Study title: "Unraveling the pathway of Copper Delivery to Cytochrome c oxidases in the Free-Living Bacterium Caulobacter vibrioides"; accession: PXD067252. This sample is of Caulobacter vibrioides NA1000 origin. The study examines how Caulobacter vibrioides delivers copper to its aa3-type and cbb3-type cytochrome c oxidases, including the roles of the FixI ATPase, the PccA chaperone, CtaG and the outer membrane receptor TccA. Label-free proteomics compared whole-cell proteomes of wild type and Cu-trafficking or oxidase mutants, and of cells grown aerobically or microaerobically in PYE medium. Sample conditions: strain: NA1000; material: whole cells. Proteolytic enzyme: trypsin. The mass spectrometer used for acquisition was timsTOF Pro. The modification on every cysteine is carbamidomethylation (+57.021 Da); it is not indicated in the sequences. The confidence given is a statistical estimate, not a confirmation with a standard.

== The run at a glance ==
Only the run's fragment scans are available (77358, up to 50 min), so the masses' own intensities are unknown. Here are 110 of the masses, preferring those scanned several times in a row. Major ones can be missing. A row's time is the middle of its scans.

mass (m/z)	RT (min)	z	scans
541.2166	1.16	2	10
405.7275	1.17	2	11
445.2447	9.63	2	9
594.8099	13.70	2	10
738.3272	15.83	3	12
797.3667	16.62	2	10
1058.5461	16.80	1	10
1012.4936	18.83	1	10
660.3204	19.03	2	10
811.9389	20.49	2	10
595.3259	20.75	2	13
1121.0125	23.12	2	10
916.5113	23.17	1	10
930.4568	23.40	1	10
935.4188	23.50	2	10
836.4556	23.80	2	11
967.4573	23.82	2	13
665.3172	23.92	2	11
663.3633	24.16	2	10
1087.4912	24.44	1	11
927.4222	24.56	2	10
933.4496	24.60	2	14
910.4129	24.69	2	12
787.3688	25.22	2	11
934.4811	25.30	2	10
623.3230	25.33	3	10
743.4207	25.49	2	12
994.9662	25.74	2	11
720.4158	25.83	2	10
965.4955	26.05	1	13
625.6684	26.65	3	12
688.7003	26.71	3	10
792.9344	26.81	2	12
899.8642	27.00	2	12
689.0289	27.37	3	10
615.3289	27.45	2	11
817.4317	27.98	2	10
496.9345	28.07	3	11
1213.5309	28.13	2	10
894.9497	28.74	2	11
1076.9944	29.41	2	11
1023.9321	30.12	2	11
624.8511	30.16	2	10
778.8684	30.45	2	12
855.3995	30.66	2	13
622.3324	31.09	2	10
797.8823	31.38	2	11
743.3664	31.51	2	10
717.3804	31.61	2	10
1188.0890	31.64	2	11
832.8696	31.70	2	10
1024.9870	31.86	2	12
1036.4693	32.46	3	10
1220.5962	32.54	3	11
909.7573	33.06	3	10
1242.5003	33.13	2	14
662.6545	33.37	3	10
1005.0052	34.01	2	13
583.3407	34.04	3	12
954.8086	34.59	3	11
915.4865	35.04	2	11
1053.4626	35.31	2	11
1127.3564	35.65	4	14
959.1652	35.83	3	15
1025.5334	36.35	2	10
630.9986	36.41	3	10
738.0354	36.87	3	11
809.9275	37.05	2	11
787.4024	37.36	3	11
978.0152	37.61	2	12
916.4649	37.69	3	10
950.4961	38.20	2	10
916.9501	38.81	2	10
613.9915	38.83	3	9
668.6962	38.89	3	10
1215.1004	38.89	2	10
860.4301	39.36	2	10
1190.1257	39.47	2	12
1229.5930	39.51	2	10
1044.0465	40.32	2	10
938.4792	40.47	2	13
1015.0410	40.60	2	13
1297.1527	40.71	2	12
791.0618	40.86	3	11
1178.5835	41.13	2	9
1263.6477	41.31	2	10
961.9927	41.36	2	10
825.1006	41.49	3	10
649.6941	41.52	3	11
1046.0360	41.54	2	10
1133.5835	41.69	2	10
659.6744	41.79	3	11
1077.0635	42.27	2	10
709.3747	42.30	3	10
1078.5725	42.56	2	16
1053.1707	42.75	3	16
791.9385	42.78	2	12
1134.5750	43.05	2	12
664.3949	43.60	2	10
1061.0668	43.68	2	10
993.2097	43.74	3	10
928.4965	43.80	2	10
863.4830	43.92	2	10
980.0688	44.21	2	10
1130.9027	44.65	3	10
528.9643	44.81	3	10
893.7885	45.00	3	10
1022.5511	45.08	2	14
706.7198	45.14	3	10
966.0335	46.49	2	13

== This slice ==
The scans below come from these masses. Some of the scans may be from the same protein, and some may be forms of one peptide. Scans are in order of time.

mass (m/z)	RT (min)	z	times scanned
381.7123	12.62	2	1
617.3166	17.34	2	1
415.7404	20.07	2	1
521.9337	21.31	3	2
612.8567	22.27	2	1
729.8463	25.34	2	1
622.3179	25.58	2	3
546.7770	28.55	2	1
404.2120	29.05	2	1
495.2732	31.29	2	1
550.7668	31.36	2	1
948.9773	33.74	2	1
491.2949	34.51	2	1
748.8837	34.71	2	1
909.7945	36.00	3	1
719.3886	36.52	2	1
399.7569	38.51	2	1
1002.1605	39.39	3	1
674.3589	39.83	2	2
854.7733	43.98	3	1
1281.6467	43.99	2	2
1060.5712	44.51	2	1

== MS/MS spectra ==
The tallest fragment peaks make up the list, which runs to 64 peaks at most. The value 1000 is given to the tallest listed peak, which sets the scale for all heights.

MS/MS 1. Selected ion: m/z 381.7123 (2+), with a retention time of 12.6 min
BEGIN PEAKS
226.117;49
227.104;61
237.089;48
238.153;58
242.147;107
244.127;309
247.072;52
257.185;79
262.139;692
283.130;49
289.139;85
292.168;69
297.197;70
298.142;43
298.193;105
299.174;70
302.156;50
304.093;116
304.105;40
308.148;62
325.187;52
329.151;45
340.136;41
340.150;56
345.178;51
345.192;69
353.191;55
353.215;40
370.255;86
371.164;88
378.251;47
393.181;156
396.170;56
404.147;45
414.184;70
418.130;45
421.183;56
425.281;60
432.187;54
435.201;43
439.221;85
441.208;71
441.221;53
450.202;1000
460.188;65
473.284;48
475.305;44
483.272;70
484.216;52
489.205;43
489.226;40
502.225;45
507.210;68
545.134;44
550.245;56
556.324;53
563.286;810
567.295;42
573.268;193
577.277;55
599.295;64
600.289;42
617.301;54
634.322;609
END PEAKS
Best candidate: KALGMDK (0.99)
Peak identities:
BEGIN PEAKS
226.117;49 = n/a
227.104;61 = n/a
237.089;48 = n/a
238.153;58 = n/a
242.147;107 = n/a
244.127;309 = y2-H2O
247.072;52 = n/a
257.185;79 = n/a
262.139;692 = y2
283.130;49 = n/a
289.139;85 = n/a
292.168;69 = n/a
297.197;70 = n/a
298.142;43 = n/a
298.193;105 = n/a
299.174;70 = n/a
302.156;50 = int LGM
304.093;116 = n/a
304.105;40 = n/a
308.148;62 = n/a
325.187;52 = n/a
329.151;45 = n/a
340.136;41 = n/a
340.150;56 = n/a
345.178;51 = n/a
345.192;69 = n/a
353.191;55 = n/a
353.215;40 = b4-NH3
370.255;86 = n/a
371.164;88 = n/a
378.251;47 = n/a
393.181;156 = y3
396.170;56 = n/a
404.147;45 = n/a
414.184;70 = n/a
418.130;45 = n/a
421.183;56 = n/a
425.281;60 = n/a
432.187;54 = y4-H2O
435.201;43 = n/a
439.221;85 = n/a
441.208;71 = n/a
441.221;53 = n/a
450.202;1000 = y4
460.188;65 = n/a
473.284;48 = n/a
475.305;44 = n/a
483.272;70 = b5-H2O
484.216;52 = n/a
489.205;43 = n/a
489.226;40 = n/a
502.225;45 = n/a
507.210;68 = n/a
545.134;44 = n/a
550.245;56 = n/a
556.324;53 = n/a
563.286;810 = y5
567.295;42 = n/a
573.268;193 = n/a
577.277;55 = n/a
599.295;64 = n/a
600.289;42 = n/a
617.301;54 = y6-NH3
634.322;609 = y6
END PEAKS

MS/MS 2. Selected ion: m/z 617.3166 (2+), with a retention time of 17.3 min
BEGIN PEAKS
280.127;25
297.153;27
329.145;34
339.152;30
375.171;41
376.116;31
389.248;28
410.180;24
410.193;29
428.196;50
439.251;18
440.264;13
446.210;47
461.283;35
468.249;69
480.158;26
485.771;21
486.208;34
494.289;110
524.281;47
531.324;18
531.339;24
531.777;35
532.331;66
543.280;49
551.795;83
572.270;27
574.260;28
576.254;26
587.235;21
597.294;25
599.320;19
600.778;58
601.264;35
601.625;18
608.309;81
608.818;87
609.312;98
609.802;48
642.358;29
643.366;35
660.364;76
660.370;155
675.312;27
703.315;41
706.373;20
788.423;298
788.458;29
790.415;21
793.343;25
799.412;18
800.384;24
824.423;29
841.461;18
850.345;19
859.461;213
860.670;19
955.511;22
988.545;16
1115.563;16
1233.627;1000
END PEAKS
Best candidate: MDKAQEAALTR (0.99)
Peak identities:
BEGIN PEAKS
280.127;25 = n/a
297.153;27 = n/a
329.145;34 = int AQE
339.152;30 = n/a
375.171;41 = b3
376.116;31 = n/a
389.248;28 = y3
410.180;24 = n/a
410.193;29 = n/a
428.196;50 = b4-H2O
439.251;18 = n/a
440.264;13 = n/a
446.210;47 = b4
461.283;35 = n/a
468.249;69 = n/a
480.158;26 = n/a
485.771;21 = y9-NH3^2
486.208;34 = n/a
494.289;110 = y9^2
524.281;47 = n/a
531.324;18 = y5
531.339;24 = n/a
531.777;35 = n/a
532.331;66 = n/a
543.280;49 = y10-NH3^2
551.795;83 = y10^2
572.270;27 = n/a
574.260;28 = b5
576.254;26 = n/a
587.235;21 = n/a
597.294;25 = n/a
599.320;19 = n/a
600.778;58 = n/a
601.264;35 = n/a
601.625;18 = n/a
608.309;81 = parent-H2O^2
608.818;87 = n/a
609.312;98 = n/a
609.802;48 = n/a
642.358;29 = y6-H2O
643.366;35 = n/a
660.364;76 = n/a
660.370;155 = y6
675.312;27 = a6
703.315;41 = b6
706.373;20 = n/a
788.423;298 = y7
788.458;29 = n/a
790.415;21 = n/a
793.343;25 = n/a
799.412;18 = n/a
800.384;24 = n/a
824.423;29 = n/a
841.461;18 = y8-H2O
850.345;19 = n/a
859.461;213 = y8
860.670;19 = n/a
955.511;22 = n/a
988.545;16 = n/a
1115.563;16 = n/a
1233.627;1000 = parent
END PEAKS

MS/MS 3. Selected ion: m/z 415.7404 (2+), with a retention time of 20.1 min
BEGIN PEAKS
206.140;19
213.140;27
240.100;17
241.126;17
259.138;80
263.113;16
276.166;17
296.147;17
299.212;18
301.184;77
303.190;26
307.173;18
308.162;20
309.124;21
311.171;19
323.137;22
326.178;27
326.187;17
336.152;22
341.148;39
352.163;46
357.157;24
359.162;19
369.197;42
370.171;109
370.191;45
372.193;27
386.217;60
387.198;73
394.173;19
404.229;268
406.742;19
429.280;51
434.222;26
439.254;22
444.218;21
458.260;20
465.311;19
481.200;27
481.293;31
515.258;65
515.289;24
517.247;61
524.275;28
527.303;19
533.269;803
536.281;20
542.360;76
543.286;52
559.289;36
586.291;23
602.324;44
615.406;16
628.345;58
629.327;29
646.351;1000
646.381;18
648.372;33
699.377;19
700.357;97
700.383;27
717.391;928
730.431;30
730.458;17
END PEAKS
Best candidate: LAIEQTR (0.99)
Peak identities:
BEGIN PEAKS
206.140;19 = n/a
213.140;27 = n/a
240.100;17 = n/a
241.126;17 = n/a
259.138;80 = y2-NH3
263.113;16 = n/a
276.166;17 = y2
296.147;17 = n/a
299.212;18 = n/a
301.184;77 = n/a
303.190;26 = n/a
307.173;18 = n/a
308.162;20 = n/a
309.124;21 = n/a
311.171;19 = n/a
323.137;22 = n/a
326.178;27 = n/a
326.187;17 = n/a
336.152;22 = n/a
341.148;39 = n/a
352.163;46 = n/a
357.157;24 = n/a
359.162;19 = n/a
369.197;42 = n/a
370.171;109 = n/a
370.191;45 = n/a
372.193;27 = n/a
386.217;60 = y3-H2O
387.198;73 = y3-NH3
394.173;19 = n/a
404.229;268 = y3
406.742;19 = parent-H2O^2
429.280;51 = n/a
434.222;26 = n/a
439.254;22 = n/a
444.218;21 = n/a
458.260;20 = n/a
465.311;19 = n/a
481.200;27 = n/a
481.293;31 = n/a
515.258;65 = y4-H2O
515.289;24 = n/a
517.247;61 = n/a
524.275;28 = n/a
527.303;19 = n/a
533.269;803 = y4
536.281;20 = n/a
542.360;76 = n/a
543.286;52 = n/a
559.289;36 = n/a
586.291;23 = n/a
602.324;44 = n/a
615.406;16 = n/a
628.345;58 = y5-H2O
629.327;29 = y5-NH3
646.351;1000 = y5
646.381;18 = n/a
648.372;33 = n/a
699.377;19 = y6-H2O
700.357;97 = y6-NH3
700.383;27 = n/a
717.391;928 = y6
730.431;30 = n/a
730.458;17 = n/a
END PEAKS

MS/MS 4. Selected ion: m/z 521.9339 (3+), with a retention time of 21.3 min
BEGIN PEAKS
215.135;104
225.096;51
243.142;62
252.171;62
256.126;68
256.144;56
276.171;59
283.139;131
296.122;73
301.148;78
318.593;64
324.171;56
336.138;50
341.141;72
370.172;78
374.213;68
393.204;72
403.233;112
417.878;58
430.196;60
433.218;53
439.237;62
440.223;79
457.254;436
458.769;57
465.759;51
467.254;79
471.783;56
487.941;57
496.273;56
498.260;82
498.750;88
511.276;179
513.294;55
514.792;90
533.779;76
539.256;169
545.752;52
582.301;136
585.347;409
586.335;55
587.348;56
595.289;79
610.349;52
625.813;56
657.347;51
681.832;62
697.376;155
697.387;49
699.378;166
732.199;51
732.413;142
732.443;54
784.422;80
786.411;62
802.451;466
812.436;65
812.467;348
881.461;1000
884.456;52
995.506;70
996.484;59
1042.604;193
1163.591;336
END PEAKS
Best candidate: ALESPANPSSVHAAGR (0.99)
Peak identities:
BEGIN PEAKS
215.135;104 = n/a
225.096;51 = n/a
243.142;62 = n/a
252.171;62 = n/a
256.126;68 = n/a
256.144;56 = y5^2
276.171;59 = n/a
283.139;131 = int PAN
296.122;73 = n/a
301.148;78 = n/a
318.593;64 = n/a
324.171;56 = n/a
336.138;50 = n/a
341.141;72 = n/a
370.172;78 = int SPAN
374.213;68 = y4
393.204;72 = n/a
403.233;112 = n/a
417.878;58 = n/a
430.196;60 = n/a
433.218;53 = n/a
439.237;62 = n/a
440.223;79 = n/a
457.254;436 = n/a
458.769;57 = n/a
465.759;51 = n/a
467.254;79 = n/a
471.783;56 = n/a
487.941;57 = n/a
496.273;56 = n/a
498.260;82 = b5
498.750;88 = n/a
511.276;179 = y5
513.294;55 = n/a
514.792;90 = n/a
533.779;76 = y11^2
539.256;169 = n/a
545.752;52 = n/a
582.301;136 = y12^2
585.347;409 = n/a
586.335;55 = n/a
587.348;56 = n/a
595.289;79 = n/a
610.349;52 = y6
625.813;56 = y13^2
657.347;51 = n/a
681.832;62 = y14-NH3^2
697.376;155 = y7
697.387;49 = n/a
699.378;166 = n/a
732.199;51 = n/a
732.413;142 = n/a
732.443;54 = n/a
784.422;80 = n/a
786.411;62 = n/a
802.451;466 = n/a
812.436;65 = n/a
812.467;348 = n/a
881.461;1000 = y9
884.456;52 = n/a
995.506;70 = y10
996.484;59 = n/a
1042.604;193 = n/a
1163.591;336 = y12
END PEAKS

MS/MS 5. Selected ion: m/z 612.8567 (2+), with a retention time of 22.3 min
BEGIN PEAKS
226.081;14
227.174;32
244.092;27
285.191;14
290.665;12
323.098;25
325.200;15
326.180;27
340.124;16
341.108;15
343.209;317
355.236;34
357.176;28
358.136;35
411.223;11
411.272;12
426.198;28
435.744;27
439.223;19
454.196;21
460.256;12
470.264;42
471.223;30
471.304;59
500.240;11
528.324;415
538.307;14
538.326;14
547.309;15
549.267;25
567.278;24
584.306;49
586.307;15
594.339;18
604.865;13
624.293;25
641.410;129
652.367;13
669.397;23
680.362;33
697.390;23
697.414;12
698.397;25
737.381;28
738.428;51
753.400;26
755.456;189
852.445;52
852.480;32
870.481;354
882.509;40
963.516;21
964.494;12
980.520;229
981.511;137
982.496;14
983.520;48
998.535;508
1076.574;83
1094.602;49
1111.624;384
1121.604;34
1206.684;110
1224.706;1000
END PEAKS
Best candidate: LLQDNLGKPAR (0.99)
Peak identities:
BEGIN PEAKS
226.081;14 = n/a
227.174;32 = b2
244.092;27 = int QD
285.191;14 = n/a
290.665;12 = n/a
323.098;25 = n/a
325.200;15 = y3-H2O
326.180;27 = y3-NH3
340.124;16 = n/a
341.108;15 = n/a
343.209;317 = y3
355.236;34 = b3
357.176;28 = int LQD
358.136;35 = int QDN
411.223;11 = n/a
411.272;12 = n/a
426.198;28 = n/a
435.744;27 = y8^2
439.223;19 = n/a
454.196;21 = n/a
460.256;12 = n/a
470.264;42 = b4
471.223;30 = int LQDN
471.304;59 = y4
500.240;11 = n/a
528.324;415 = y5
538.307;14 = n/a
538.326;14 = n/a
547.309;15 = y10-H2O^2
549.267;25 = n/a
567.278;24 = b5-NH3
584.306;49 = b5
586.307;15 = n/a
594.339;18 = n/a
604.865;13 = n/a
624.293;25 = n/a
641.410;129 = y6
652.367;13 = n/a
669.397;23 = a6
680.362;33 = b6-NH3
697.390;23 = b6
697.414;12 = n/a
698.397;25 = n/a
737.381;28 = b7-NH3
738.428;51 = y7-NH3
753.400;26 = n/a
755.456;189 = y7
852.445;52 = n/a
852.480;32 = y8-H2O
870.481;354 = y8
882.509;40 = b8
963.516;21 = n/a
964.494;12 = n/a
980.520;229 = y9-H2O
981.511;137 = y9-NH3
982.496;14 = n/a
983.520;48 = n/a
998.535;508 = y9
1076.574;83 = n/a
1094.602;49 = y10-NH3
1111.624;384 = y10
1121.604;34 = n/a
1206.684;110 = n/a
1224.706;1000 = parent
END PEAKS

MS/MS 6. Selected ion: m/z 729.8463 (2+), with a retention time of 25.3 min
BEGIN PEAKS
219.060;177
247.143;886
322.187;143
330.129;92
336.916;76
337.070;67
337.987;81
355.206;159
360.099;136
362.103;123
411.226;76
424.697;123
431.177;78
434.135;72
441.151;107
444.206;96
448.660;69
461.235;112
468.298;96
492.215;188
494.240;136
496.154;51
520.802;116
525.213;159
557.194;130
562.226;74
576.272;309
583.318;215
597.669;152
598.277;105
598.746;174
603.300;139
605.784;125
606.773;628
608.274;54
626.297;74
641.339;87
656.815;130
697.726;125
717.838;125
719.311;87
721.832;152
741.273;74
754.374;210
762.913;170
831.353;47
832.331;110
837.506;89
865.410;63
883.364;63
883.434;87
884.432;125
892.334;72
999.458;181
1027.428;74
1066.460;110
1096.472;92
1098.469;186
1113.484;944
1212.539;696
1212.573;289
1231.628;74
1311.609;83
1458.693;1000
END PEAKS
Best candidate: FVVDDENGDLAHK (0.99)
Peak identities:
BEGIN PEAKS
219.060;177 = n/a
247.143;886 = b2
322.187;143 = int LAH
330.129;92 = int VDD
336.916;76 = n/a
337.070;67 = n/a
337.987;81 = n/a
355.206;159 = y3
360.099;136 = int DDE
362.103;123 = n/a
411.226;76 = n/a
424.697;123 = n/a
431.177;78 = n/a
434.135;72 = n/a
441.151;107 = n/a
444.206;96 = n/a
448.660;69 = n/a
461.235;112 = b4
468.298;96 = y4
492.215;188 = n/a
494.240;136 = n/a
496.154;51 = n/a
520.802;116 = n/a
525.213;159 = n/a
557.194;130 = n/a
562.226;74 = n/a
576.272;309 = b5
583.318;215 = y5
597.669;152 = n/a
598.277;105 = n/a
598.746;174 = n/a
603.300;139 = n/a
605.784;125 = n/a
606.773;628 = y11^2
608.274;54 = n/a
626.297;74 = n/a
641.339;87 = n/a
656.815;130 = n/a
697.726;125 = n/a
717.838;125 = n/a
719.311;87 = n/a
721.832;152 = n/a
741.273;74 = n/a
754.374;210 = y7
762.913;170 = n/a
831.353;47 = n/a
832.331;110 = n/a
837.506;89 = n/a
865.410;63 = y8-H2O
883.364;63 = n/a
883.434;87 = y8
884.432;125 = n/a
892.334;72 = n/a
999.458;181 = n/a
1027.428;74 = n/a
1066.460;110 = n/a
1096.472;92 = n/a
1098.469;186 = n/a
1113.484;944 = y10
1212.539;696 = y11
1212.573;289 = n/a
1231.628;74 = n/a
1311.609;83 = y12
1458.693;1000 = n/a
END PEAKS

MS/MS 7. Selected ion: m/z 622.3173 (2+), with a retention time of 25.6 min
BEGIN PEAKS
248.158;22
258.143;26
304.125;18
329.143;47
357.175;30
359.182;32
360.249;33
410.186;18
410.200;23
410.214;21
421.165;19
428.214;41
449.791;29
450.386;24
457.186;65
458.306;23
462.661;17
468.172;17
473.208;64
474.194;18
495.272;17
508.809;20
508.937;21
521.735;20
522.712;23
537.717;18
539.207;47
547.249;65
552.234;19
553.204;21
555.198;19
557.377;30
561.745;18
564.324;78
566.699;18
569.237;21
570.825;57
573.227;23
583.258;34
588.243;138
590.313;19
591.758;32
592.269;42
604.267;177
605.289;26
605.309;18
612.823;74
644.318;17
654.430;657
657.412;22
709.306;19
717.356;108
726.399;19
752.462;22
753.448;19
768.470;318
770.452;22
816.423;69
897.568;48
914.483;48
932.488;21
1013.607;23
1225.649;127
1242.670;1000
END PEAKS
Best candidate: AEGAVVLGEGADR (0.90)
Peak identities:
BEGIN PEAKS
248.158;22 = n/a
258.143;26 = n/a
304.125;18 = n/a
329.143;47 = b4
357.175;30 = n/a
359.182;32 = y7^2
360.249;33 = n/a
410.186;18 = n/a
410.200;23 = b5-H2O
410.214;21 = n/a
421.165;19 = n/a
428.214;41 = b5
449.791;29 = n/a
450.386;24 = n/a
457.186;65 = n/a
458.306;23 = n/a
462.661;17 = n/a
468.172;17 = n/a
473.208;64 = n/a
474.194;18 = n/a
495.272;17 = n/a
508.809;20 = n/a
508.937;21 = n/a
521.735;20 = n/a
522.712;23 = n/a
537.717;18 = n/a
539.207;47 = n/a
547.249;65 = y5
552.234;19 = n/a
553.204;21 = n/a
555.198;19 = n/a
557.377;30 = n/a
561.745;18 = n/a
564.324;78 = n/a
566.699;18 = n/a
569.237;21 = n/a
570.825;57 = n/a
573.227;23 = n/a
583.258;34 = n/a
588.243;138 = n/a
590.313;19 = n/a
591.758;32 = n/a
592.269;42 = n/a
604.267;177 = y6
605.289;26 = n/a
605.309;18 = n/a
612.823;74 = n/a
644.318;17 = n/a
654.430;657 = n/a
657.412;22 = n/a
709.306;19 = n/a
717.356;108 = y7
726.399;19 = n/a
752.462;22 = n/a
753.448;19 = n/a
768.470;318 = n/a
770.452;22 = n/a
816.423;69 = y8
897.568;48 = n/a
914.483;48 = n/a
932.488;21 = n/a
1013.607;23 = n/a
1225.649;127 = n/a
1242.670;1000 = n/a
END PEAKS
Likely co-fragmented peptide: DNDKNPVVALR/2 at m/z 620.84, with y4 458.306, y5 557.377, y6 654.430, y7 768.470

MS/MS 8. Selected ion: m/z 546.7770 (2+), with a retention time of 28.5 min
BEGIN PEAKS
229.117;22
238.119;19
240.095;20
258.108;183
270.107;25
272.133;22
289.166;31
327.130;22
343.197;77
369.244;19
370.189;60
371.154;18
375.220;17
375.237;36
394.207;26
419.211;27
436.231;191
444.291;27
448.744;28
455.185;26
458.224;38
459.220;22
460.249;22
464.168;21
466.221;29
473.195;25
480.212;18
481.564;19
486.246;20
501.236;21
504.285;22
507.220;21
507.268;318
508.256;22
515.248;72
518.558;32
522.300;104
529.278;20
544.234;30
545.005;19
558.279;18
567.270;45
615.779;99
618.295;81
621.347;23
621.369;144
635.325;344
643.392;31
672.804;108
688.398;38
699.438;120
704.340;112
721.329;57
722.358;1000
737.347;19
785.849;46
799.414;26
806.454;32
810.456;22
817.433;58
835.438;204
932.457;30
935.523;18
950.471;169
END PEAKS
Best candidate: AADISQAFGGR (0.99)
Peak identities:
BEGIN PEAKS
229.117;22 = int DI
238.119;19 = n/a
240.095;20 = b3-H2O
258.108;183 = b3
270.107;25 = n/a
272.133;22 = y3-NH3
289.166;31 = y3
327.130;22 = n/a
343.197;77 = n/a
369.244;19 = n/a
370.189;60 = n/a
371.154;18 = n/a
375.220;17 = n/a
375.237;36 = n/a
394.207;26 = n/a
419.211;27 = n/a
436.231;191 = y4
444.291;27 = n/a
448.744;28 = n/a
455.185;26 = n/a
458.224;38 = b5
459.220;22 = n/a
460.249;22 = n/a
464.168;21 = n/a
466.221;29 = n/a
473.195;25 = n/a
480.212;18 = n/a
481.564;19 = n/a
486.246;20 = n/a
501.236;21 = n/a
504.285;22 = n/a
507.220;21 = n/a
507.268;318 = y5
508.256;22 = n/a
515.248;72 = n/a
518.558;32 = n/a
522.300;104 = n/a
529.278;20 = n/a
544.234;30 = n/a
545.005;19 = n/a
558.279;18 = n/a
567.270;45 = n/a
615.779;99 = n/a
618.295;81 = y6-NH3
621.347;23 = n/a
621.369;144 = n/a
635.325;344 = y6
643.392;31 = n/a
672.804;108 = n/a
688.398;38 = n/a
699.438;120 = n/a
704.340;112 = y7-H2O
721.329;57 = n/a
722.358;1000 = y7
737.347;19 = n/a
785.849;46 = n/a
799.414;26 = n/a
806.454;32 = n/a
810.456;22 = n/a
817.433;58 = y8-H2O
835.438;204 = y8
932.457;30 = y9-H2O
935.523;18 = n/a
950.471;169 = y9
END PEAKS

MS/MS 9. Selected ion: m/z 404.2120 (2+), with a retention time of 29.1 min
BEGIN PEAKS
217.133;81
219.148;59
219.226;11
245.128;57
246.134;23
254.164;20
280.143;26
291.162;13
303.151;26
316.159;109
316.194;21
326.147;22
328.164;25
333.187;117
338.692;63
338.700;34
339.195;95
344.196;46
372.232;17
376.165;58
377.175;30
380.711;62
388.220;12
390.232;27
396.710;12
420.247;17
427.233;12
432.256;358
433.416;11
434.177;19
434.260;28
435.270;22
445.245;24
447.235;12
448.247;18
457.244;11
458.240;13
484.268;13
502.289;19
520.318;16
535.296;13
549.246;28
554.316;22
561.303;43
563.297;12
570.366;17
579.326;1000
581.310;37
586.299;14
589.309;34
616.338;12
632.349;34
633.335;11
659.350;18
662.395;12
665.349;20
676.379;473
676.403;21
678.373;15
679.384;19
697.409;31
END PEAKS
Best candidate: MPFVTGR (0.99)
Peak identities:
BEGIN PEAKS
217.133;81 = int PF-CO
219.148;59 = n/a
219.226;11 = n/a
245.128;57 = int PF
246.134;23 = n/a
254.164;20 = n/a
280.143;26 = n/a
291.162;13 = n/a
303.151;26 = n/a
316.159;109 = y3-NH3
316.194;21 = n/a
326.147;22 = n/a
328.164;25 = n/a
333.187;117 = y3
338.692;63 = y6^2
338.700;34 = n/a
339.195;95 = n/a
344.196;46 = int PFV
372.232;17 = n/a
376.165;58 = b3
377.175;30 = n/a
380.711;62 = n/a
388.220;12 = n/a
390.232;27 = n/a
396.710;12 = n/a
420.247;17 = n/a
427.233;12 = n/a
432.256;358 = y4
433.416;11 = n/a
434.177;19 = n/a
434.260;28 = n/a
435.270;22 = n/a
445.245;24 = int PFVT
447.235;12 = n/a
448.247;18 = n/a
457.244;11 = n/a
458.240;13 = n/a
484.268;13 = n/a
502.289;19 = n/a
520.318;16 = n/a
535.296;13 = n/a
549.246;28 = n/a
554.316;22 = n/a
561.303;43 = y5-H2O
563.297;12 = n/a
570.366;17 = n/a
579.326;1000 = y5
581.310;37 = n/a
586.299;14 = n/a
589.309;34 = n/a
616.338;12 = n/a
632.349;34 = n/a
633.335;11 = n/a
659.350;18 = y6-NH3
662.395;12 = n/a
665.349;20 = n/a
676.379;473 = y6
676.403;21 = n/a
678.373;15 = n/a
679.384;19 = n/a
697.409;31 = n/a
END PEAKS

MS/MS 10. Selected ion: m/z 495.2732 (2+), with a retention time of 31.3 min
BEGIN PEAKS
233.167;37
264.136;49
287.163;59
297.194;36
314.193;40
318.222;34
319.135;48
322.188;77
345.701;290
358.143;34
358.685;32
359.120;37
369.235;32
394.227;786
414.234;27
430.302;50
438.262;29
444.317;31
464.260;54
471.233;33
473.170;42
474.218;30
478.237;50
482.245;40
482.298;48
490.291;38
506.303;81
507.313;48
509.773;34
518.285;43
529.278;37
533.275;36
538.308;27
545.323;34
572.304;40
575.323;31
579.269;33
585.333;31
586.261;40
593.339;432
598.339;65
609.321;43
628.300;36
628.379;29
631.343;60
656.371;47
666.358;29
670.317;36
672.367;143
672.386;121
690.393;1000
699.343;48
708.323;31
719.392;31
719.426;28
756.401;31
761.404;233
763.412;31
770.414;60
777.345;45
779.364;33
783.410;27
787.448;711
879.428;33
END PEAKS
Best candidate: TTPPSALFR (0.99)
Peak identities:
BEGIN PEAKS
233.167;37 = n/a
264.136;49 = n/a
287.163;59 = n/a
297.194;36 = n/a
314.193;40 = n/a
318.222;34 = n/a
319.135;48 = n/a
322.188;77 = y2
345.701;290 = y6^2
358.143;34 = n/a
358.685;32 = n/a
359.120;37 = n/a
369.235;32 = n/a
394.227;786 = y7^2
414.234;27 = n/a
430.302;50 = n/a
438.262;29 = n/a
444.317;31 = n/a
464.260;54 = n/a
471.233;33 = n/a
473.170;42 = n/a
474.218;30 = n/a
478.237;50 = n/a
482.245;40 = n/a
482.298;48 = n/a
490.291;38 = n/a
506.303;81 = n/a
507.313;48 = n/a
509.773;34 = n/a
518.285;43 = n/a
529.278;37 = n/a
533.275;36 = n/a
538.308;27 = n/a
545.323;34 = n/a
572.304;40 = n/a
575.323;31 = n/a
579.269;33 = n/a
585.333;31 = n/a
586.261;40 = n/a
593.339;432 = y5
598.339;65 = n/a
609.321;43 = n/a
628.300;36 = n/a
628.379;29 = n/a
631.343;60 = n/a
656.371;47 = n/a
666.358;29 = n/a
670.317;36 = n/a
672.367;143 = n/a
672.386;121 = y6-H2O
690.393;1000 = y6
699.343;48 = n/a
708.323;31 = n/a
719.392;31 = n/a
719.426;28 = n/a
756.401;31 = n/a
761.404;233 = n/a
763.412;31 = n/a
770.414;60 = y7-NH3
777.345;45 = n/a
779.364;33 = n/a
783.410;27 = n/a
787.448;711 = y7
879.428;33 = n/a
END PEAKS

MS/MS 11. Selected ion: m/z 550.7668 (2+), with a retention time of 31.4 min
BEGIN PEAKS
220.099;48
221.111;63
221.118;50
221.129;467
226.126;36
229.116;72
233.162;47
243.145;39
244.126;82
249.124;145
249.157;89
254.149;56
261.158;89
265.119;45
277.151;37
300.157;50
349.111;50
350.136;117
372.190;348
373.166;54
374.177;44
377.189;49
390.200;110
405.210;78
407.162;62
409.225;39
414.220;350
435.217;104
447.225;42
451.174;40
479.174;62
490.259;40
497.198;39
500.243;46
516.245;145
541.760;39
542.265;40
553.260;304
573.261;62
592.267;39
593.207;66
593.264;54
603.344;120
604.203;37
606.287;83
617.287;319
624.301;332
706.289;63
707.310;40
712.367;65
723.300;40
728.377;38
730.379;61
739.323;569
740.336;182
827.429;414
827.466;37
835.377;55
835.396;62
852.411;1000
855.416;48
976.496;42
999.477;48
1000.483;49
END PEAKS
Best candidate: TFLDAYENK (0.99)
Peak identities:
BEGIN PEAKS
220.099;48 = n/a
221.111;63 = n/a
221.118;50 = n/a
221.129;467 = a2
226.126;36 = n/a
229.116;72 = int LD
233.162;47 = n/a
243.145;39 = y2-H2O
244.126;82 = y2-NH3
249.124;145 = b2
249.157;89 = n/a
254.149;56 = n/a
261.158;89 = y2
265.119;45 = n/a
277.151;37 = n/a
300.157;50 = int LDA
349.111;50 = n/a
350.136;117 = int DAY
372.190;348 = y3-H2O
373.166;54 = y3-NH3
374.177;44 = n/a
377.189;49 = n/a
390.200;110 = y3
405.210;78 = n/a
407.162;62 = n/a
409.225;39 = n/a
414.220;350 = n/a
435.217;104 = n/a
447.225;42 = int FLDA
451.174;40 = n/a
479.174;62 = int DAYE
490.259;40 = n/a
497.198;39 = n/a
500.243;46 = y8^2
516.245;145 = n/a
541.760;39 = parent-H2O^2
542.265;40 = parent-H2O^2+i
553.260;304 = y4
573.261;62 = n/a
592.267;39 = n/a
593.207;66 = n/a
593.264;54 = n/a
603.344;120 = n/a
604.203;37 = n/a
606.287;83 = y5-H2O
617.287;319 = n/a
624.301;332 = y5
706.289;63 = n/a
707.310;40 = n/a
712.367;65 = n/a
723.300;40 = n/a
728.377;38 = n/a
730.379;61 = n/a
739.323;569 = y6
740.336;182 = n/a
827.429;414 = n/a
827.466;37 = n/a
835.377;55 = y7-NH3
835.396;62 = n/a
852.411;1000 = y7
855.416;48 = n/a
976.496;42 = n/a
999.477;48 = y8
1000.483;49 = y8+i
END PEAKS

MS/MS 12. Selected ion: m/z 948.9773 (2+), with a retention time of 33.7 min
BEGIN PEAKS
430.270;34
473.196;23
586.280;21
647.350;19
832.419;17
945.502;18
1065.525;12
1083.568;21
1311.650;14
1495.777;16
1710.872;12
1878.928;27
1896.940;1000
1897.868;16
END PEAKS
Best candidate: GESQAITQHLADTDALAR (0.90)
Peak identities:
BEGIN PEAKS
430.270;34 = y4
473.196;23 = b5
586.280;21 = b6
647.350;19 = n/a
832.419;17 = y8
945.502;18 = y9
1065.525;12 = b10
1083.568;21 = n/a
1311.650;14 = y12
1495.777;16 = y14
1710.872;12 = y16
1878.928;27 = n/a
1896.940;1000 = parent
1897.868;16 = n/a
END PEAKS

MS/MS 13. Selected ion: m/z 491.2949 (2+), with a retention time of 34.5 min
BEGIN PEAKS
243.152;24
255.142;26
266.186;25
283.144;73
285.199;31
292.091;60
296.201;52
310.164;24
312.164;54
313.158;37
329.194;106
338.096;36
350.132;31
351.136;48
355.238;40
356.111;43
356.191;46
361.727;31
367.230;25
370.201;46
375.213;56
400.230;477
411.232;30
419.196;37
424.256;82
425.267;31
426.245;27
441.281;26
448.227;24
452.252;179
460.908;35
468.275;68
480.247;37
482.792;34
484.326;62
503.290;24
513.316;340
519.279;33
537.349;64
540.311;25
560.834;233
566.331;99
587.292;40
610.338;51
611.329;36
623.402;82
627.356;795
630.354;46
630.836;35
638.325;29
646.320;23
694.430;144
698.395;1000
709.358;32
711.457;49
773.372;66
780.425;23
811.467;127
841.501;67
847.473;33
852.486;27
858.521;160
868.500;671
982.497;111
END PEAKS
Best candidate: LGLANLAGPR (0.99)
Peak identities:
BEGIN PEAKS
243.152;24 = n/a
255.142;26 = y2-NH3
266.186;25 = b3-H2O
283.144;73 = n/a
285.199;31 = n/a
292.091;60 = n/a
296.201;52 = n/a
310.164;24 = n/a
312.164;54 = y3-NH3
313.158;37 = n/a
329.194;106 = y3
338.096;36 = n/a
350.132;31 = n/a
351.136;48 = n/a
355.238;40 = b4
356.111;43 = n/a
356.191;46 = int GLAN
361.727;31 = n/a
367.230;25 = n/a
370.201;46 = n/a
375.213;56 = n/a
400.230;477 = y4
411.232;30 = n/a
419.196;37 = n/a
424.256;82 = n/a
425.267;31 = n/a
426.245;27 = y9-NH3^2
441.281;26 = n/a
448.227;24 = n/a
452.252;179 = b5-NH3
460.908;35 = n/a
468.275;68 = n/a
480.247;37 = n/a
482.792;34 = n/a
484.326;62 = n/a
503.290;24 = n/a
513.316;340 = y5
519.279;33 = n/a
537.349;64 = n/a
540.311;25 = n/a
560.834;233 = n/a
566.331;99 = n/a
587.292;40 = n/a
610.338;51 = y6-NH3
611.329;36 = n/a
623.402;82 = n/a
627.356;795 = y6
630.354;46 = n/a
630.836;35 = n/a
638.325;29 = n/a
646.320;23 = n/a
694.430;144 = n/a
698.395;1000 = y7
709.358;32 = n/a
711.457;49 = n/a
773.372;66 = n/a
780.425;23 = n/a
811.467;127 = n/a
841.501;67 = n/a
847.473;33 = n/a
852.486;27 = n/a
858.521;160 = n/a
868.500;671 = y9
982.497;111 = n/a
END PEAKS

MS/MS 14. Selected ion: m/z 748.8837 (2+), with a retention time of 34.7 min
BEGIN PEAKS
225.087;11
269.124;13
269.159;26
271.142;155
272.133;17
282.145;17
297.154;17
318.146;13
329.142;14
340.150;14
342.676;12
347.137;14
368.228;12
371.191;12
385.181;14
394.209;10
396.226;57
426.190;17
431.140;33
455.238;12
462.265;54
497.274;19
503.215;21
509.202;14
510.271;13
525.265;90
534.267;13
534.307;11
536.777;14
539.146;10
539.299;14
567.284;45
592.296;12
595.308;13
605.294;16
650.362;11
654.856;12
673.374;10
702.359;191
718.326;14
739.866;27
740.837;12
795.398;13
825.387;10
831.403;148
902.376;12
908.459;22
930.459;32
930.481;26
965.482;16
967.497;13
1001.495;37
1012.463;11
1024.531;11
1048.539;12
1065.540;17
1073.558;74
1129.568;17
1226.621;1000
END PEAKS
Best candidate: NGVPGAAVEPALMDR (0.99)
Peak identities:
BEGIN PEAKS
225.087;11 = n/a
269.124;13 = n/a
269.159;26 = n/a
271.142;155 = b3
272.133;17 = y2-H2O
282.145;17 = n/a
297.154;17 = int PGAA
318.146;13 = n/a
329.142;14 = n/a
340.150;14 = n/a
342.676;12 = n/a
347.137;14 = n/a
368.228;12 = n/a
371.191;12 = int AAVE
385.181;14 = n/a
394.209;10 = n/a
396.226;57 = int PGAAV
426.190;17 = n/a
431.140;33 = n/a
455.238;12 = n/a
462.265;54 = n/a
497.274;19 = n/a
503.215;21 = n/a
509.202;14 = n/a
510.271;13 = n/a
525.265;90 = int PGAAVE
534.267;13 = y4
534.307;11 = n/a
536.777;14 = y10^2
539.146;10 = n/a
539.299;14 = n/a
567.284;45 = b7
592.296;12 = n/a
595.308;13 = n/a
605.294;16 = y12-NH3^2
650.362;11 = n/a
654.856;12 = n/a
673.374;10 = n/a
702.359;191 = y6
718.326;14 = n/a
739.866;27 = parent-H2O^2
740.837;12 = n/a
795.398;13 = b9
825.387;10 = n/a
831.403;148 = y7
902.376;12 = n/a
908.459;22 = n/a
930.459;32 = n/a
930.481;26 = y8
965.482;16 = n/a
967.497;13 = n/a
1001.495;37 = y9
1012.463;11 = n/a
1024.531;11 = n/a
1048.539;12 = n/a
1065.540;17 = n/a
1073.558;74 = n/a
1129.568;17 = y11
1226.621;1000 = y12
END PEAKS
Likely co-fragmented peptide: GDEEVGPYWSVTR/2 at m/z 747.85, with b4 431.140, y4 462.265, y7 908.459, y8 965.482

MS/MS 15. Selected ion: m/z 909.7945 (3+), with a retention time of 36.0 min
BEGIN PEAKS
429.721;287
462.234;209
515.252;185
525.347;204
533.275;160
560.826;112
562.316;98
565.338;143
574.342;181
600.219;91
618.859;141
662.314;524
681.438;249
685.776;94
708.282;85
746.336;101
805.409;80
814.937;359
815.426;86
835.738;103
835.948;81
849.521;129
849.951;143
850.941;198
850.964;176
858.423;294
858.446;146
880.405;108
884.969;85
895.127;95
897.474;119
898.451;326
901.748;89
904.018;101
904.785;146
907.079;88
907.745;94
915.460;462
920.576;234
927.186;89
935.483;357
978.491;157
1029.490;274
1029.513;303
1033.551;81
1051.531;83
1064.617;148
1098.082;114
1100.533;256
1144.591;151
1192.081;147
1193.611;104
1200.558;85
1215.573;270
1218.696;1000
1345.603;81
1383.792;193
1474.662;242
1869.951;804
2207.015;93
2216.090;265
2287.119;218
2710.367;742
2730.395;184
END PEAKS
Best candidate: AVAGLLRPAAGSTAFEDANGPVEADTAR (0.99)
Peak identities:
BEGIN PEAKS
429.721;287 = y8^2
462.234;209 = y4
515.252;185 = y10^2
525.347;204 = b6
533.275;160 = y5
560.826;112 = n/a
562.316;98 = n/a
565.338;143 = n/a
574.342;181 = b13-H2O^2
600.219;91 = n/a
618.859;141 = b14^2
662.314;524 = y6
681.438;249 = b7
685.776;94 = n/a
708.282;85 = n/a
746.336;101 = y14^2
805.409;80 = b17-H2O^2
814.937;359 = n/a
815.426;86 = n/a
835.738;103 = n/a
835.948;81 = n/a
849.521;129 = b9
849.951;143 = b18^2
850.941;198 = n/a
850.964;176 = n/a
858.423;294 = y8
858.446;146 = n/a
880.405;108 = n/a
884.969;85 = n/a
895.127;95 = n/a
897.474;119 = n/a
898.451;326 = b19-NH3^2
901.748;89 = n/a
904.018;101 = n/a
904.785;146 = n/a
907.079;88 = n/a
907.745;94 = n/a
915.460;462 = y9
920.576;234 = b10
927.186;89 = n/a
935.483;357 = b20^2
978.491;157 = n/a
1029.490;274 = y10
1029.513;303 = n/a
1033.551;81 = b22^2
1051.531;83 = n/a
1064.617;148 = b12
1098.082;114 = n/a
1100.533;256 = y11
1144.591;151 = n/a
1192.081;147 = n/a
1193.611;104 = n/a
1200.558;85 = n/a
1215.573;270 = y12
1218.696;1000 = b14-H2O
1345.603;81 = n/a
1383.792;193 = b15
1474.662;242 = y14-NH3
1869.951;804 = b20
2207.015;93 = n/a
2216.090;265 = n/a
2287.119;218 = n/a
2710.367;742 = n/a
2730.395;184 = n/a
END PEAKS

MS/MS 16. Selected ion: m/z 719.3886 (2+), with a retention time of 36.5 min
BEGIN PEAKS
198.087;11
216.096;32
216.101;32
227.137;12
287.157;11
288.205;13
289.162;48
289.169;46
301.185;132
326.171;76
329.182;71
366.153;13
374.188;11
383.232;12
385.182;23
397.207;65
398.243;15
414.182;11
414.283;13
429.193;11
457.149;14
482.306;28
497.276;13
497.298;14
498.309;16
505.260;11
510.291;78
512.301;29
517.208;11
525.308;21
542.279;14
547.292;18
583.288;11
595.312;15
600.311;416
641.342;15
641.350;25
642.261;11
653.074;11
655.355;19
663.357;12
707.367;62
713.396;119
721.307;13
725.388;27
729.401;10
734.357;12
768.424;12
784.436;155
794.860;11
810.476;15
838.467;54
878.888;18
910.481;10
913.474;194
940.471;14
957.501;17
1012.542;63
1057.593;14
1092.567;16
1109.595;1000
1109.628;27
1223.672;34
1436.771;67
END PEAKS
Best candidate: ASGLPVEALPVDNR (0.99)
Peak identities:
BEGIN PEAKS
198.087;11 = b3-H2O
216.096;32 = b3
216.101;32 = n/a
227.137;12 = n/a
287.157;11 = n/a
288.205;13 = n/a
289.162;48 = y2
289.169;46 = n/a
301.185;132 = a4
326.171;76 = int PVE
329.182;71 = b4
366.153;13 = n/a
374.188;11 = n/a
383.232;12 = n/a
385.182;23 = n/a
397.207;65 = int PVEA
398.243;15 = n/a
414.182;11 = n/a
414.283;13 = n/a
429.193;11 = n/a
457.149;14 = n/a
482.306;28 = n/a
497.276;13 = n/a
497.298;14 = n/a
498.309;16 = n/a
505.260;11 = n/a
510.291;78 = int PVEAL
512.301;29 = n/a
517.208;11 = n/a
525.308;21 = b6
542.279;14 = n/a
547.292;18 = n/a
583.288;11 = y5-NH3
595.312;15 = n/a
600.311;416 = y5
641.342;15 = n/a
641.350;25 = n/a
642.261;11 = n/a
653.074;11 = n/a
655.355;19 = n/a
663.357;12 = n/a
707.367;62 = b8-H2O
713.396;119 = y6
721.307;13 = n/a
725.388;27 = b8
729.401;10 = n/a
734.357;12 = n/a
768.424;12 = n/a
784.436;155 = y7
794.860;11 = n/a
810.476;15 = a9
838.467;54 = b9
878.888;18 = n/a
910.481;10 = n/a
913.474;194 = y8
940.471;14 = n/a
957.501;17 = n/a
1012.542;63 = y9
1057.593;14 = n/a
1092.567;16 = y10-NH3
1109.595;1000 = y10
1109.628;27 = n/a
1223.672;34 = n/a
1436.771;67 = n/a
END PEAKS

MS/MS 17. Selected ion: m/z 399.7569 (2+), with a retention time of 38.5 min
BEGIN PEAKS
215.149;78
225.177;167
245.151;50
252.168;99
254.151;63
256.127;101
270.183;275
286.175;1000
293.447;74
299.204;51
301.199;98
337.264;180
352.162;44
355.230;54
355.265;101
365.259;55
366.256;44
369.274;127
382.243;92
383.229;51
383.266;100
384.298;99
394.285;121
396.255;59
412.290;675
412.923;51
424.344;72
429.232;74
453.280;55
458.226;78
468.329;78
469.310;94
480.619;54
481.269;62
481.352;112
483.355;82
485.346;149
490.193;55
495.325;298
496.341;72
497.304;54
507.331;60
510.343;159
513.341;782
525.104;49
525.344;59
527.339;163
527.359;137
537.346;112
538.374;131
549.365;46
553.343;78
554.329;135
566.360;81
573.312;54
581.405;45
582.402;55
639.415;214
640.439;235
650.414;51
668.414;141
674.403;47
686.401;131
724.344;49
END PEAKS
Best candidate: TGIKLPGL (0.45)
Peak identities:
BEGIN PEAKS
215.149;78 = n/a
225.177;167 = n/a
245.151;50 = n/a
252.168;99 = n/a
254.151;63 = b3-H2O
256.127;101 = n/a
270.183;275 = n/a
286.175;1000 = y3
293.447;74 = n/a
299.204;51 = n/a
301.199;98 = n/a
337.264;180 = n/a
352.162;44 = n/a
355.230;54 = n/a
355.265;101 = n/a
365.259;55 = n/a
366.256;44 = n/a
369.274;127 = n/a
382.243;92 = b4-H2O
383.229;51 = b4-NH3
383.266;100 = n/a
384.298;99 = n/a
394.285;121 = n/a
396.255;59 = n/a
412.290;675 = int GIKL
412.923;51 = n/a
424.344;72 = n/a
429.232;74 = n/a
453.280;55 = n/a
458.226;78 = n/a
468.329;78 = n/a
469.310;94 = n/a
480.619;54 = n/a
481.269;62 = n/a
481.352;112 = n/a
483.355;82 = n/a
485.346;149 = a5
490.193;55 = n/a
495.325;298 = b5-H2O
496.341;72 = n/a
497.304;54 = n/a
507.331;60 = n/a
510.343;159 = n/a
513.341;782 = b5
525.104;49 = n/a
525.344;59 = n/a
527.339;163 = n/a
527.359;137 = y5
537.346;112 = n/a
538.374;131 = n/a
549.365;46 = n/a
553.343;78 = n/a
554.329;135 = n/a
566.360;81 = n/a
573.312;54 = n/a
581.405;45 = n/a
582.402;55 = n/a
639.415;214 = n/a
640.439;235 = y6
650.414;51 = n/a
668.414;141 = n/a
674.403;47 = n/a
686.401;131 = n/a
724.344;49 = n/a
END PEAKS

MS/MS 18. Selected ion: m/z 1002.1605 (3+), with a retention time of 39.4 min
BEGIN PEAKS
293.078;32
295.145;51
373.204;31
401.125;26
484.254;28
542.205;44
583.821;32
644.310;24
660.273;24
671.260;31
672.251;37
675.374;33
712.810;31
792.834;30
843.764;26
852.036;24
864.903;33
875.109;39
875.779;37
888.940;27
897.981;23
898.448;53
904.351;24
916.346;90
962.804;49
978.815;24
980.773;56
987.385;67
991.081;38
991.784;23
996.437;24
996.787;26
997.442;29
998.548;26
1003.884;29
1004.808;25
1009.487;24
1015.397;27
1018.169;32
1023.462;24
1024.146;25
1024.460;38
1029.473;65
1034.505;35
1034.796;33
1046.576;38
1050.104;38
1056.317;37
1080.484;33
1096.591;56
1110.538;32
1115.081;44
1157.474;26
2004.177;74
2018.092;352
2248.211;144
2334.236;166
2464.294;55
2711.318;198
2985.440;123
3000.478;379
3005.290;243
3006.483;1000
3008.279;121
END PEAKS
Best candidate: FFSCESGTAPGATVGWAIGPVPTGEGKPAR (0.60)
Peak identities:
BEGIN PEAKS
293.078;32 = n/a
295.145;51 = b2
373.204;31 = n/a
401.125;26 = n/a
484.254;28 = n/a
542.205;44 = b4
583.821;32 = n/a
644.310;24 = n/a
660.273;24 = n/a
671.260;31 = b5
672.251;37 = n/a
675.374;33 = y14^2
712.810;31 = n/a
792.834;30 = n/a
843.764;26 = n/a
852.036;24 = n/a
864.903;33 = n/a
875.109;39 = y27^3
875.779;37 = n/a
888.940;27 = n/a
897.981;23 = n/a
898.448;53 = n/a
904.351;24 = n/a
916.346;90 = b8
962.804;49 = n/a
978.815;24 = n/a
980.773;56 = n/a
987.385;67 = b9
991.081;38 = n/a
991.784;23 = n/a
996.437;24 = n/a
996.787;26 = n/a
997.442;29 = n/a
998.548;26 = n/a
1003.884;29 = n/a
1004.808;25 = n/a
1009.487;24 = n/a
1015.397;27 = n/a
1018.169;32 = n/a
1023.462;24 = n/a
1024.146;25 = n/a
1024.460;38 = n/a
1029.473;65 = n/a
1034.505;35 = n/a
1034.796;33 = n/a
1046.576;38 = n/a
1050.104;38 = n/a
1056.317;37 = n/a
1080.484;33 = n/a
1096.591;56 = n/a
1110.538;32 = n/a
1115.081;44 = y24-H2O^2
1157.474;26 = n/a
2004.177;74 = n/a
2018.092;352 = y21
2248.211;144 = n/a
2334.236;166 = y25
2464.294;55 = n/a
2711.318;198 = n/a
2985.440;123 = n/a
3000.478;379 = n/a
3005.290;243 = n/a
3006.483;1000 = n/a
3008.279;121 = n/a
END PEAKS

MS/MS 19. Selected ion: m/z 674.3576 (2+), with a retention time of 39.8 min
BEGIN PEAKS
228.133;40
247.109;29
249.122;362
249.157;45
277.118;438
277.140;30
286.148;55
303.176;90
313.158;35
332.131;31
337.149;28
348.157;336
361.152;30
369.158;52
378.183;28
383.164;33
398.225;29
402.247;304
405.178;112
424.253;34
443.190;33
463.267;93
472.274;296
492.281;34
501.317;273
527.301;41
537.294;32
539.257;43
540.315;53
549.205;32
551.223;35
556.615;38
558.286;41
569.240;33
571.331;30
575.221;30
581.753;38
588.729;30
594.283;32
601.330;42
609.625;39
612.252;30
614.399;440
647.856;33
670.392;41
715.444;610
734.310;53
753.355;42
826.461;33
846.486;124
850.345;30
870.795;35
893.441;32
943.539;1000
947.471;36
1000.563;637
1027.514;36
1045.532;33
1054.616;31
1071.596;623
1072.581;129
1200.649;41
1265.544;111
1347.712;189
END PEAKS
Best candidate: FEAGPMTLVVGAR (0.99)
Peak identities:
BEGIN PEAKS
228.133;40 = int VGA
247.109;29 = n/a
249.122;362 = a2
249.157;45 = n/a
277.118;438 = b2
277.140;30 = n/a
286.148;55 = y3-NH3
303.176;90 = y3
313.158;35 = n/a
332.131;31 = n/a
337.149;28 = n/a
348.157;336 = b3
361.152;30 = n/a
369.158;52 = n/a
378.183;28 = n/a
383.164;33 = n/a
398.225;29 = n/a
402.247;304 = y4
405.178;112 = b4
424.253;34 = n/a
443.190;33 = n/a
463.267;93 = y9-H2O^2
472.274;296 = y9^2
492.281;34 = n/a
501.317;273 = y5
527.301;41 = y11-H2O^2
537.294;32 = n/a
539.257;43 = n/a
540.315;53 = n/a
549.205;32 = n/a
551.223;35 = n/a
556.615;38 = n/a
558.286;41 = n/a
569.240;33 = n/a
571.331;30 = n/a
575.221;30 = n/a
581.753;38 = n/a
588.729;30 = n/a
594.283;32 = n/a
601.330;42 = n/a
609.625;39 = n/a
612.252;30 = n/a
614.399;440 = y6
647.856;33 = n/a
670.392;41 = n/a
715.444;610 = y7
734.310;53 = b7
753.355;42 = n/a
826.461;33 = n/a
846.486;124 = y8
850.345;30 = n/a
870.795;35 = n/a
893.441;32 = n/a
943.539;1000 = y9
947.471;36 = n/a
1000.563;637 = y10
1027.514;36 = b10-H2O
1045.532;33 = b10
1054.616;31 = n/a
1071.596;623 = y11
1072.581;129 = n/a
1200.649;41 = y12
1265.544;111 = n/a
1347.712;189 = parent
END PEAKS

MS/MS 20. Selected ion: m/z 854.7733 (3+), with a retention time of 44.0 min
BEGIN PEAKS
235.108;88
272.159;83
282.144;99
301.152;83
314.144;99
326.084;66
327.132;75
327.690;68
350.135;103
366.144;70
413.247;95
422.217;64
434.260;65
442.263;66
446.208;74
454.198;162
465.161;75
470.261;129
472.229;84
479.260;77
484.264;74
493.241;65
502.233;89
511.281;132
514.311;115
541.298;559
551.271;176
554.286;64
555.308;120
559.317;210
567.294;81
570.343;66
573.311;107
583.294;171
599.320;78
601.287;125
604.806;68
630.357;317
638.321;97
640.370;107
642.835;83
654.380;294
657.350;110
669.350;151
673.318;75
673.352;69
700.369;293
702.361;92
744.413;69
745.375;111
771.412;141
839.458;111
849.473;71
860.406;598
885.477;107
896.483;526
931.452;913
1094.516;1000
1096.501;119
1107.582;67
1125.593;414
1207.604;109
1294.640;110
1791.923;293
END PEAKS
Best candidate: VMPTTAVAIGQGAASLYADDAEALAR (0.90)
Peak identities:
BEGIN PEAKS
235.108;88 = n/a
272.159;83 = int TAV
282.144;99 = n/a
301.152;83 = n/a
314.144;99 = int GQGA
326.084;66 = n/a
327.132;75 = n/a
327.690;68 = n/a
350.135;103 = int YAD
366.144;70 = n/a
413.247;95 = y4-NH3
422.217;64 = n/a
434.260;65 = n/a
442.263;66 = n/a
446.208;74 = n/a
454.198;162 = n/a
465.161;75 = int YADD
470.261;129 = int PTTAV
472.229;84 = n/a
479.260;77 = n/a
484.264;74 = n/a
493.241;65 = n/a
502.233;89 = n/a
511.281;132 = n/a
514.311;115 = n/a
541.298;559 = int PTTAVA
551.271;176 = n/a
554.286;64 = n/a
555.308;120 = n/a
559.317;210 = y5
567.294;81 = n/a
570.343;66 = n/a
573.311;107 = n/a
583.294;171 = b6-H2O
599.320;78 = n/a
601.287;125 = n/a
604.806;68 = n/a
630.357;317 = y6
638.321;97 = n/a
640.370;107 = n/a
642.835;83 = n/a
654.380;294 = n/a
657.350;110 = n/a
669.350;151 = n/a
673.318;75 = n/a
673.352;69 = n/a
700.369;293 = b7
702.361;92 = n/a
744.413;69 = n/a
745.375;111 = y7
771.412;141 = b8
839.458;111 = n/a
849.473;71 = n/a
860.406;598 = y8
885.477;107 = n/a
896.483;526 = n/a
931.452;913 = y9
1094.516;1000 = y10
1096.501;119 = n/a
1107.582;67 = n/a
1125.593;414 = n/a
1207.604;109 = y11
1294.640;110 = y12
1791.923;293 = n/a
END PEAKS

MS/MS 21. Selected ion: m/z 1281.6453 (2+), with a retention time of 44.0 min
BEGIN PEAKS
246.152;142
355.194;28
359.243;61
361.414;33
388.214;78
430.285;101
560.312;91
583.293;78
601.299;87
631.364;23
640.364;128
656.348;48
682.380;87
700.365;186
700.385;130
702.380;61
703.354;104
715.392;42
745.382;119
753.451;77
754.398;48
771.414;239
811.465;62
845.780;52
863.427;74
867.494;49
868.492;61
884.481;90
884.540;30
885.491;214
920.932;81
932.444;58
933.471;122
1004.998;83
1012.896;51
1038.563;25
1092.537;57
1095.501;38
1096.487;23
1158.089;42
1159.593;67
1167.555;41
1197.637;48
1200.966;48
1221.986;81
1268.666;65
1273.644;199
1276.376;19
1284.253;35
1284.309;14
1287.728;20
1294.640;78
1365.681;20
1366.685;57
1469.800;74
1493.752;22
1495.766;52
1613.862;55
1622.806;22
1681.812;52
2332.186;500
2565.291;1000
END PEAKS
Same neutral mass as scan 20, at another charge and at about the same time. Recurring here: scan 20's b7, b8, y7 and y12.
Best candidate: VMPTTAVAIGQGAASLYADDAEALAR (0.90)
Peak identities:
BEGIN PEAKS
246.152;142 = y2
355.194;28 = n/a
359.243;61 = y3
361.414;33 = n/a
388.214;78 = n/a
430.285;101 = y4
560.312;91 = n/a
583.293;78 = b6-H2O
601.299;87 = b6
631.364;23 = n/a
640.364;128 = n/a
656.348;48 = n/a
682.380;87 = n/a
700.365;186 = b7
700.385;130 = n/a
702.380;61 = n/a
703.354;104 = n/a
715.392;42 = n/a
745.382;119 = y7
753.451;77 = n/a
754.398;48 = n/a
771.414;239 = b8
811.465;62 = n/a
845.780;52 = n/a
863.427;74 = n/a
867.494;49 = n/a
868.492;61 = n/a
884.481;90 = b9
884.540;30 = n/a
885.491;214 = n/a
920.932;81 = n/a
932.444;58 = n/a
933.471;122 = n/a
1004.998;83 = n/a
1012.896;51 = n/a
1038.563;25 = n/a
1092.537;57 = n/a
1095.501;38 = n/a
1096.487;23 = n/a
1158.089;42 = y24-NH3^2
1159.593;67 = n/a
1167.555;41 = n/a
1197.637;48 = b13
1200.966;48 = n/a
1221.986;81 = n/a
1268.666;65 = b14
1273.644;199 = n/a
1276.376;19 = n/a
1284.253;35 = n/a
1284.309;14 = n/a
1287.728;20 = n/a
1294.640;78 = y12
1365.681;20 = y13
1366.685;57 = n/a
1469.800;74 = n/a
1493.752;22 = y15
1495.766;52 = n/a
1613.862;55 = b17-H2O
1622.806;22 = n/a
1681.812;52 = n/a
2332.186;500 = y24
2565.291;1000 = n/a
END PEAKS

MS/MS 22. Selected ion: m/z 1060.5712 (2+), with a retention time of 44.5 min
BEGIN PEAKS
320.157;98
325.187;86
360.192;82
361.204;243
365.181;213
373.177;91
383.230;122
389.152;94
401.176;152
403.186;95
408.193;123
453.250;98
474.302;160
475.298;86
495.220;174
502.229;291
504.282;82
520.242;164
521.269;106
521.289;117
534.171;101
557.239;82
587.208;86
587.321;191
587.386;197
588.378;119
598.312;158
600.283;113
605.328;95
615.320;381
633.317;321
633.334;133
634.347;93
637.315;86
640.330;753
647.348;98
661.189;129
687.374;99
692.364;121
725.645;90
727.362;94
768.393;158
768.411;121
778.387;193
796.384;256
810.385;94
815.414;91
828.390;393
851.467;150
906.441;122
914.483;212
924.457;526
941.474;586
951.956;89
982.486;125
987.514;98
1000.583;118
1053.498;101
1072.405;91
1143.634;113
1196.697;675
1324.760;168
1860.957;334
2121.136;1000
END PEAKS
Best candidate: MTSVTLYQPVGLEELQAIK (0.90)
Peak identities:
BEGIN PEAKS
320.157;98 = n/a
325.187;86 = int QPV
360.192;82 = n/a
361.204;243 = n/a
365.181;213 = n/a
373.177;91 = n/a
383.230;122 = n/a
389.152;94 = n/a
401.176;152 = n/a
403.186;95 = n/a
408.193;123 = n/a
453.250;98 = n/a
474.302;160 = n/a
475.298;86 = n/a
495.220;174 = n/a
502.229;291 = b5-H2O
504.282;82 = n/a
520.242;164 = b5
521.269;106 = n/a
521.289;117 = n/a
534.171;101 = n/a
557.239;82 = n/a
587.208;86 = n/a
587.321;191 = n/a
587.386;197 = n/a
588.378;119 = n/a
598.312;158 = n/a
600.283;113 = n/a
605.328;95 = n/a
615.320;381 = b6-H2O
633.317;321 = n/a
633.334;133 = b6
634.347;93 = n/a
637.315;86 = n/a
640.330;753 = n/a
647.348;98 = n/a
661.189;129 = n/a
687.374;99 = n/a
692.364;121 = n/a
725.645;90 = n/a
727.362;94 = n/a
768.393;158 = n/a
768.411;121 = n/a
778.387;193 = b7-H2O
796.384;256 = b7
810.385;94 = n/a
815.414;91 = n/a
828.390;393 = n/a
851.467;150 = y15^2
906.441;122 = b8-H2O
914.483;212 = n/a
924.457;526 = b8
941.474;586 = n/a
951.956;89 = n/a
982.486;125 = n/a
987.514;98 = n/a
1000.583;118 = y9
1053.498;101 = n/a
1072.405;91 = n/a
1143.634;113 = n/a
1196.697;675 = y11
1324.760;168 = y12
1860.957;334 = b17
2121.136;1000 = n/a
END PEAKS

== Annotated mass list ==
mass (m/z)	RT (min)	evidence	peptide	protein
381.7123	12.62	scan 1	KALGMDK	bamF
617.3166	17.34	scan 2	MDKAQEAALTR	Oxidoreductase (A0A0H3C977)
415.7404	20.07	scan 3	LAIEQTR	Outer membrane protein (A0A0H3C8M2)
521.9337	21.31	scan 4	ALESPANPSSVHAAGR	Cysteine desulfurase (A0A0H3CAQ6)
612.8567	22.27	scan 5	LLQDNLGKPAR	Lipoprotein (A0A0H3CBX8)
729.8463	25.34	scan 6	FVVDDENGDLAHK	bamF
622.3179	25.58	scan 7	AEGAVVLGEGADR	Cysteine desulfurase (A0A0H3CAQ6)
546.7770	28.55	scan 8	AADISQAFGGR	proC
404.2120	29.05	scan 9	MPFVTGR	Oxidoreductase (A0A0H3C977)
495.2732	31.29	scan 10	TTPPSALFR	Oxidoreductase (A0A0H3C977)
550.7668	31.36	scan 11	TFLDAYENK	ADP-ribosylglycohydrolase (A0A0H3C947)
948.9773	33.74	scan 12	GESQAITQHLADTDALAR	Outer membrane protein (A0A0H3C8M2)
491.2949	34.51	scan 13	LGLANLAGPR	Oxidoreductase (A0A0H3C977)
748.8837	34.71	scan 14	NGVPGAAVEPALMDR	Oxidoreductase (A0A0H3C977)
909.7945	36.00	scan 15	AVAGLLRPAAGSTAFEDANGPVEADTAR	ccmA
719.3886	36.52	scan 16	ASGLPVEALPVDNR	Cysteine desulfurase (A0A0H3CAQ6)
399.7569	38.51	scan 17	TGIKLPGL (only a guess)	bamF, if the peptide is right
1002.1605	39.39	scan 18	FFSCESGTAPGATVGWAIGPVPTGEGKPAR (uncertain)	Lipoprotein (A0A0H3CBX8), if the peptide is right
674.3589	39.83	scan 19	FEAGPMTLVVGAR	Oxidoreductase (A0A0H3C977)
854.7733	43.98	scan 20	VMPTTAVAIGQGAASLYADDAEALAR	proC
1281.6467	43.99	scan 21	VMPTTAVAIGQGAASLYADDAEALAR	proC
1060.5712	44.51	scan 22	MTSVTLYQPVGLEELQAIK	ADP-ribosylglycohydrolase (A0A0H3C947)

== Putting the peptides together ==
- Scans 1 and 6: 2 peptides of Beta-barrel assembly machine (BAM) protein BamF (bamF, A0A0H3C6G4). These scans cover residues 28-34 and 110-122 of its 189 residues. Scan 17 may belong here too.
- Scans 2, 9, 10, 13, 14 and 19: 6 peptides of Oxidoreductase (CCNA_01834, A0A0H3C977). These scans cover residues 136-150, 159-171, 379-387, 462-471, 545-551 and 675-685 of its 840 residues.
- Scans 3 and 12: 2 peptides of Outer membrane protein (CCNA_01956, A0A0H3C8M2). These scans cover residues 189-206 and 233-239 of its 246 residues.
- Scans 4, 7 and 16: 3 peptides of Cysteine desulfurase (CCNA_01941, A0A0H3CAQ6). These scans cover residues 29-44, 109-122 and 274-286 of its 379 residues.
- Scans 8, 20 and 21: 2 peptides of Pyrroline-5-carboxylate reductase (proC, A0A0H3C3Y5). These scans cover residues 96-106 and 111-136 of its 260 residues.
- Scans 11 and 22: 2 peptides of ADP-ribosylglycohydrolase (CCNA_01939, A0A0H3C947). These scans cover residues 1-19 and 72-80 of its 129 residues.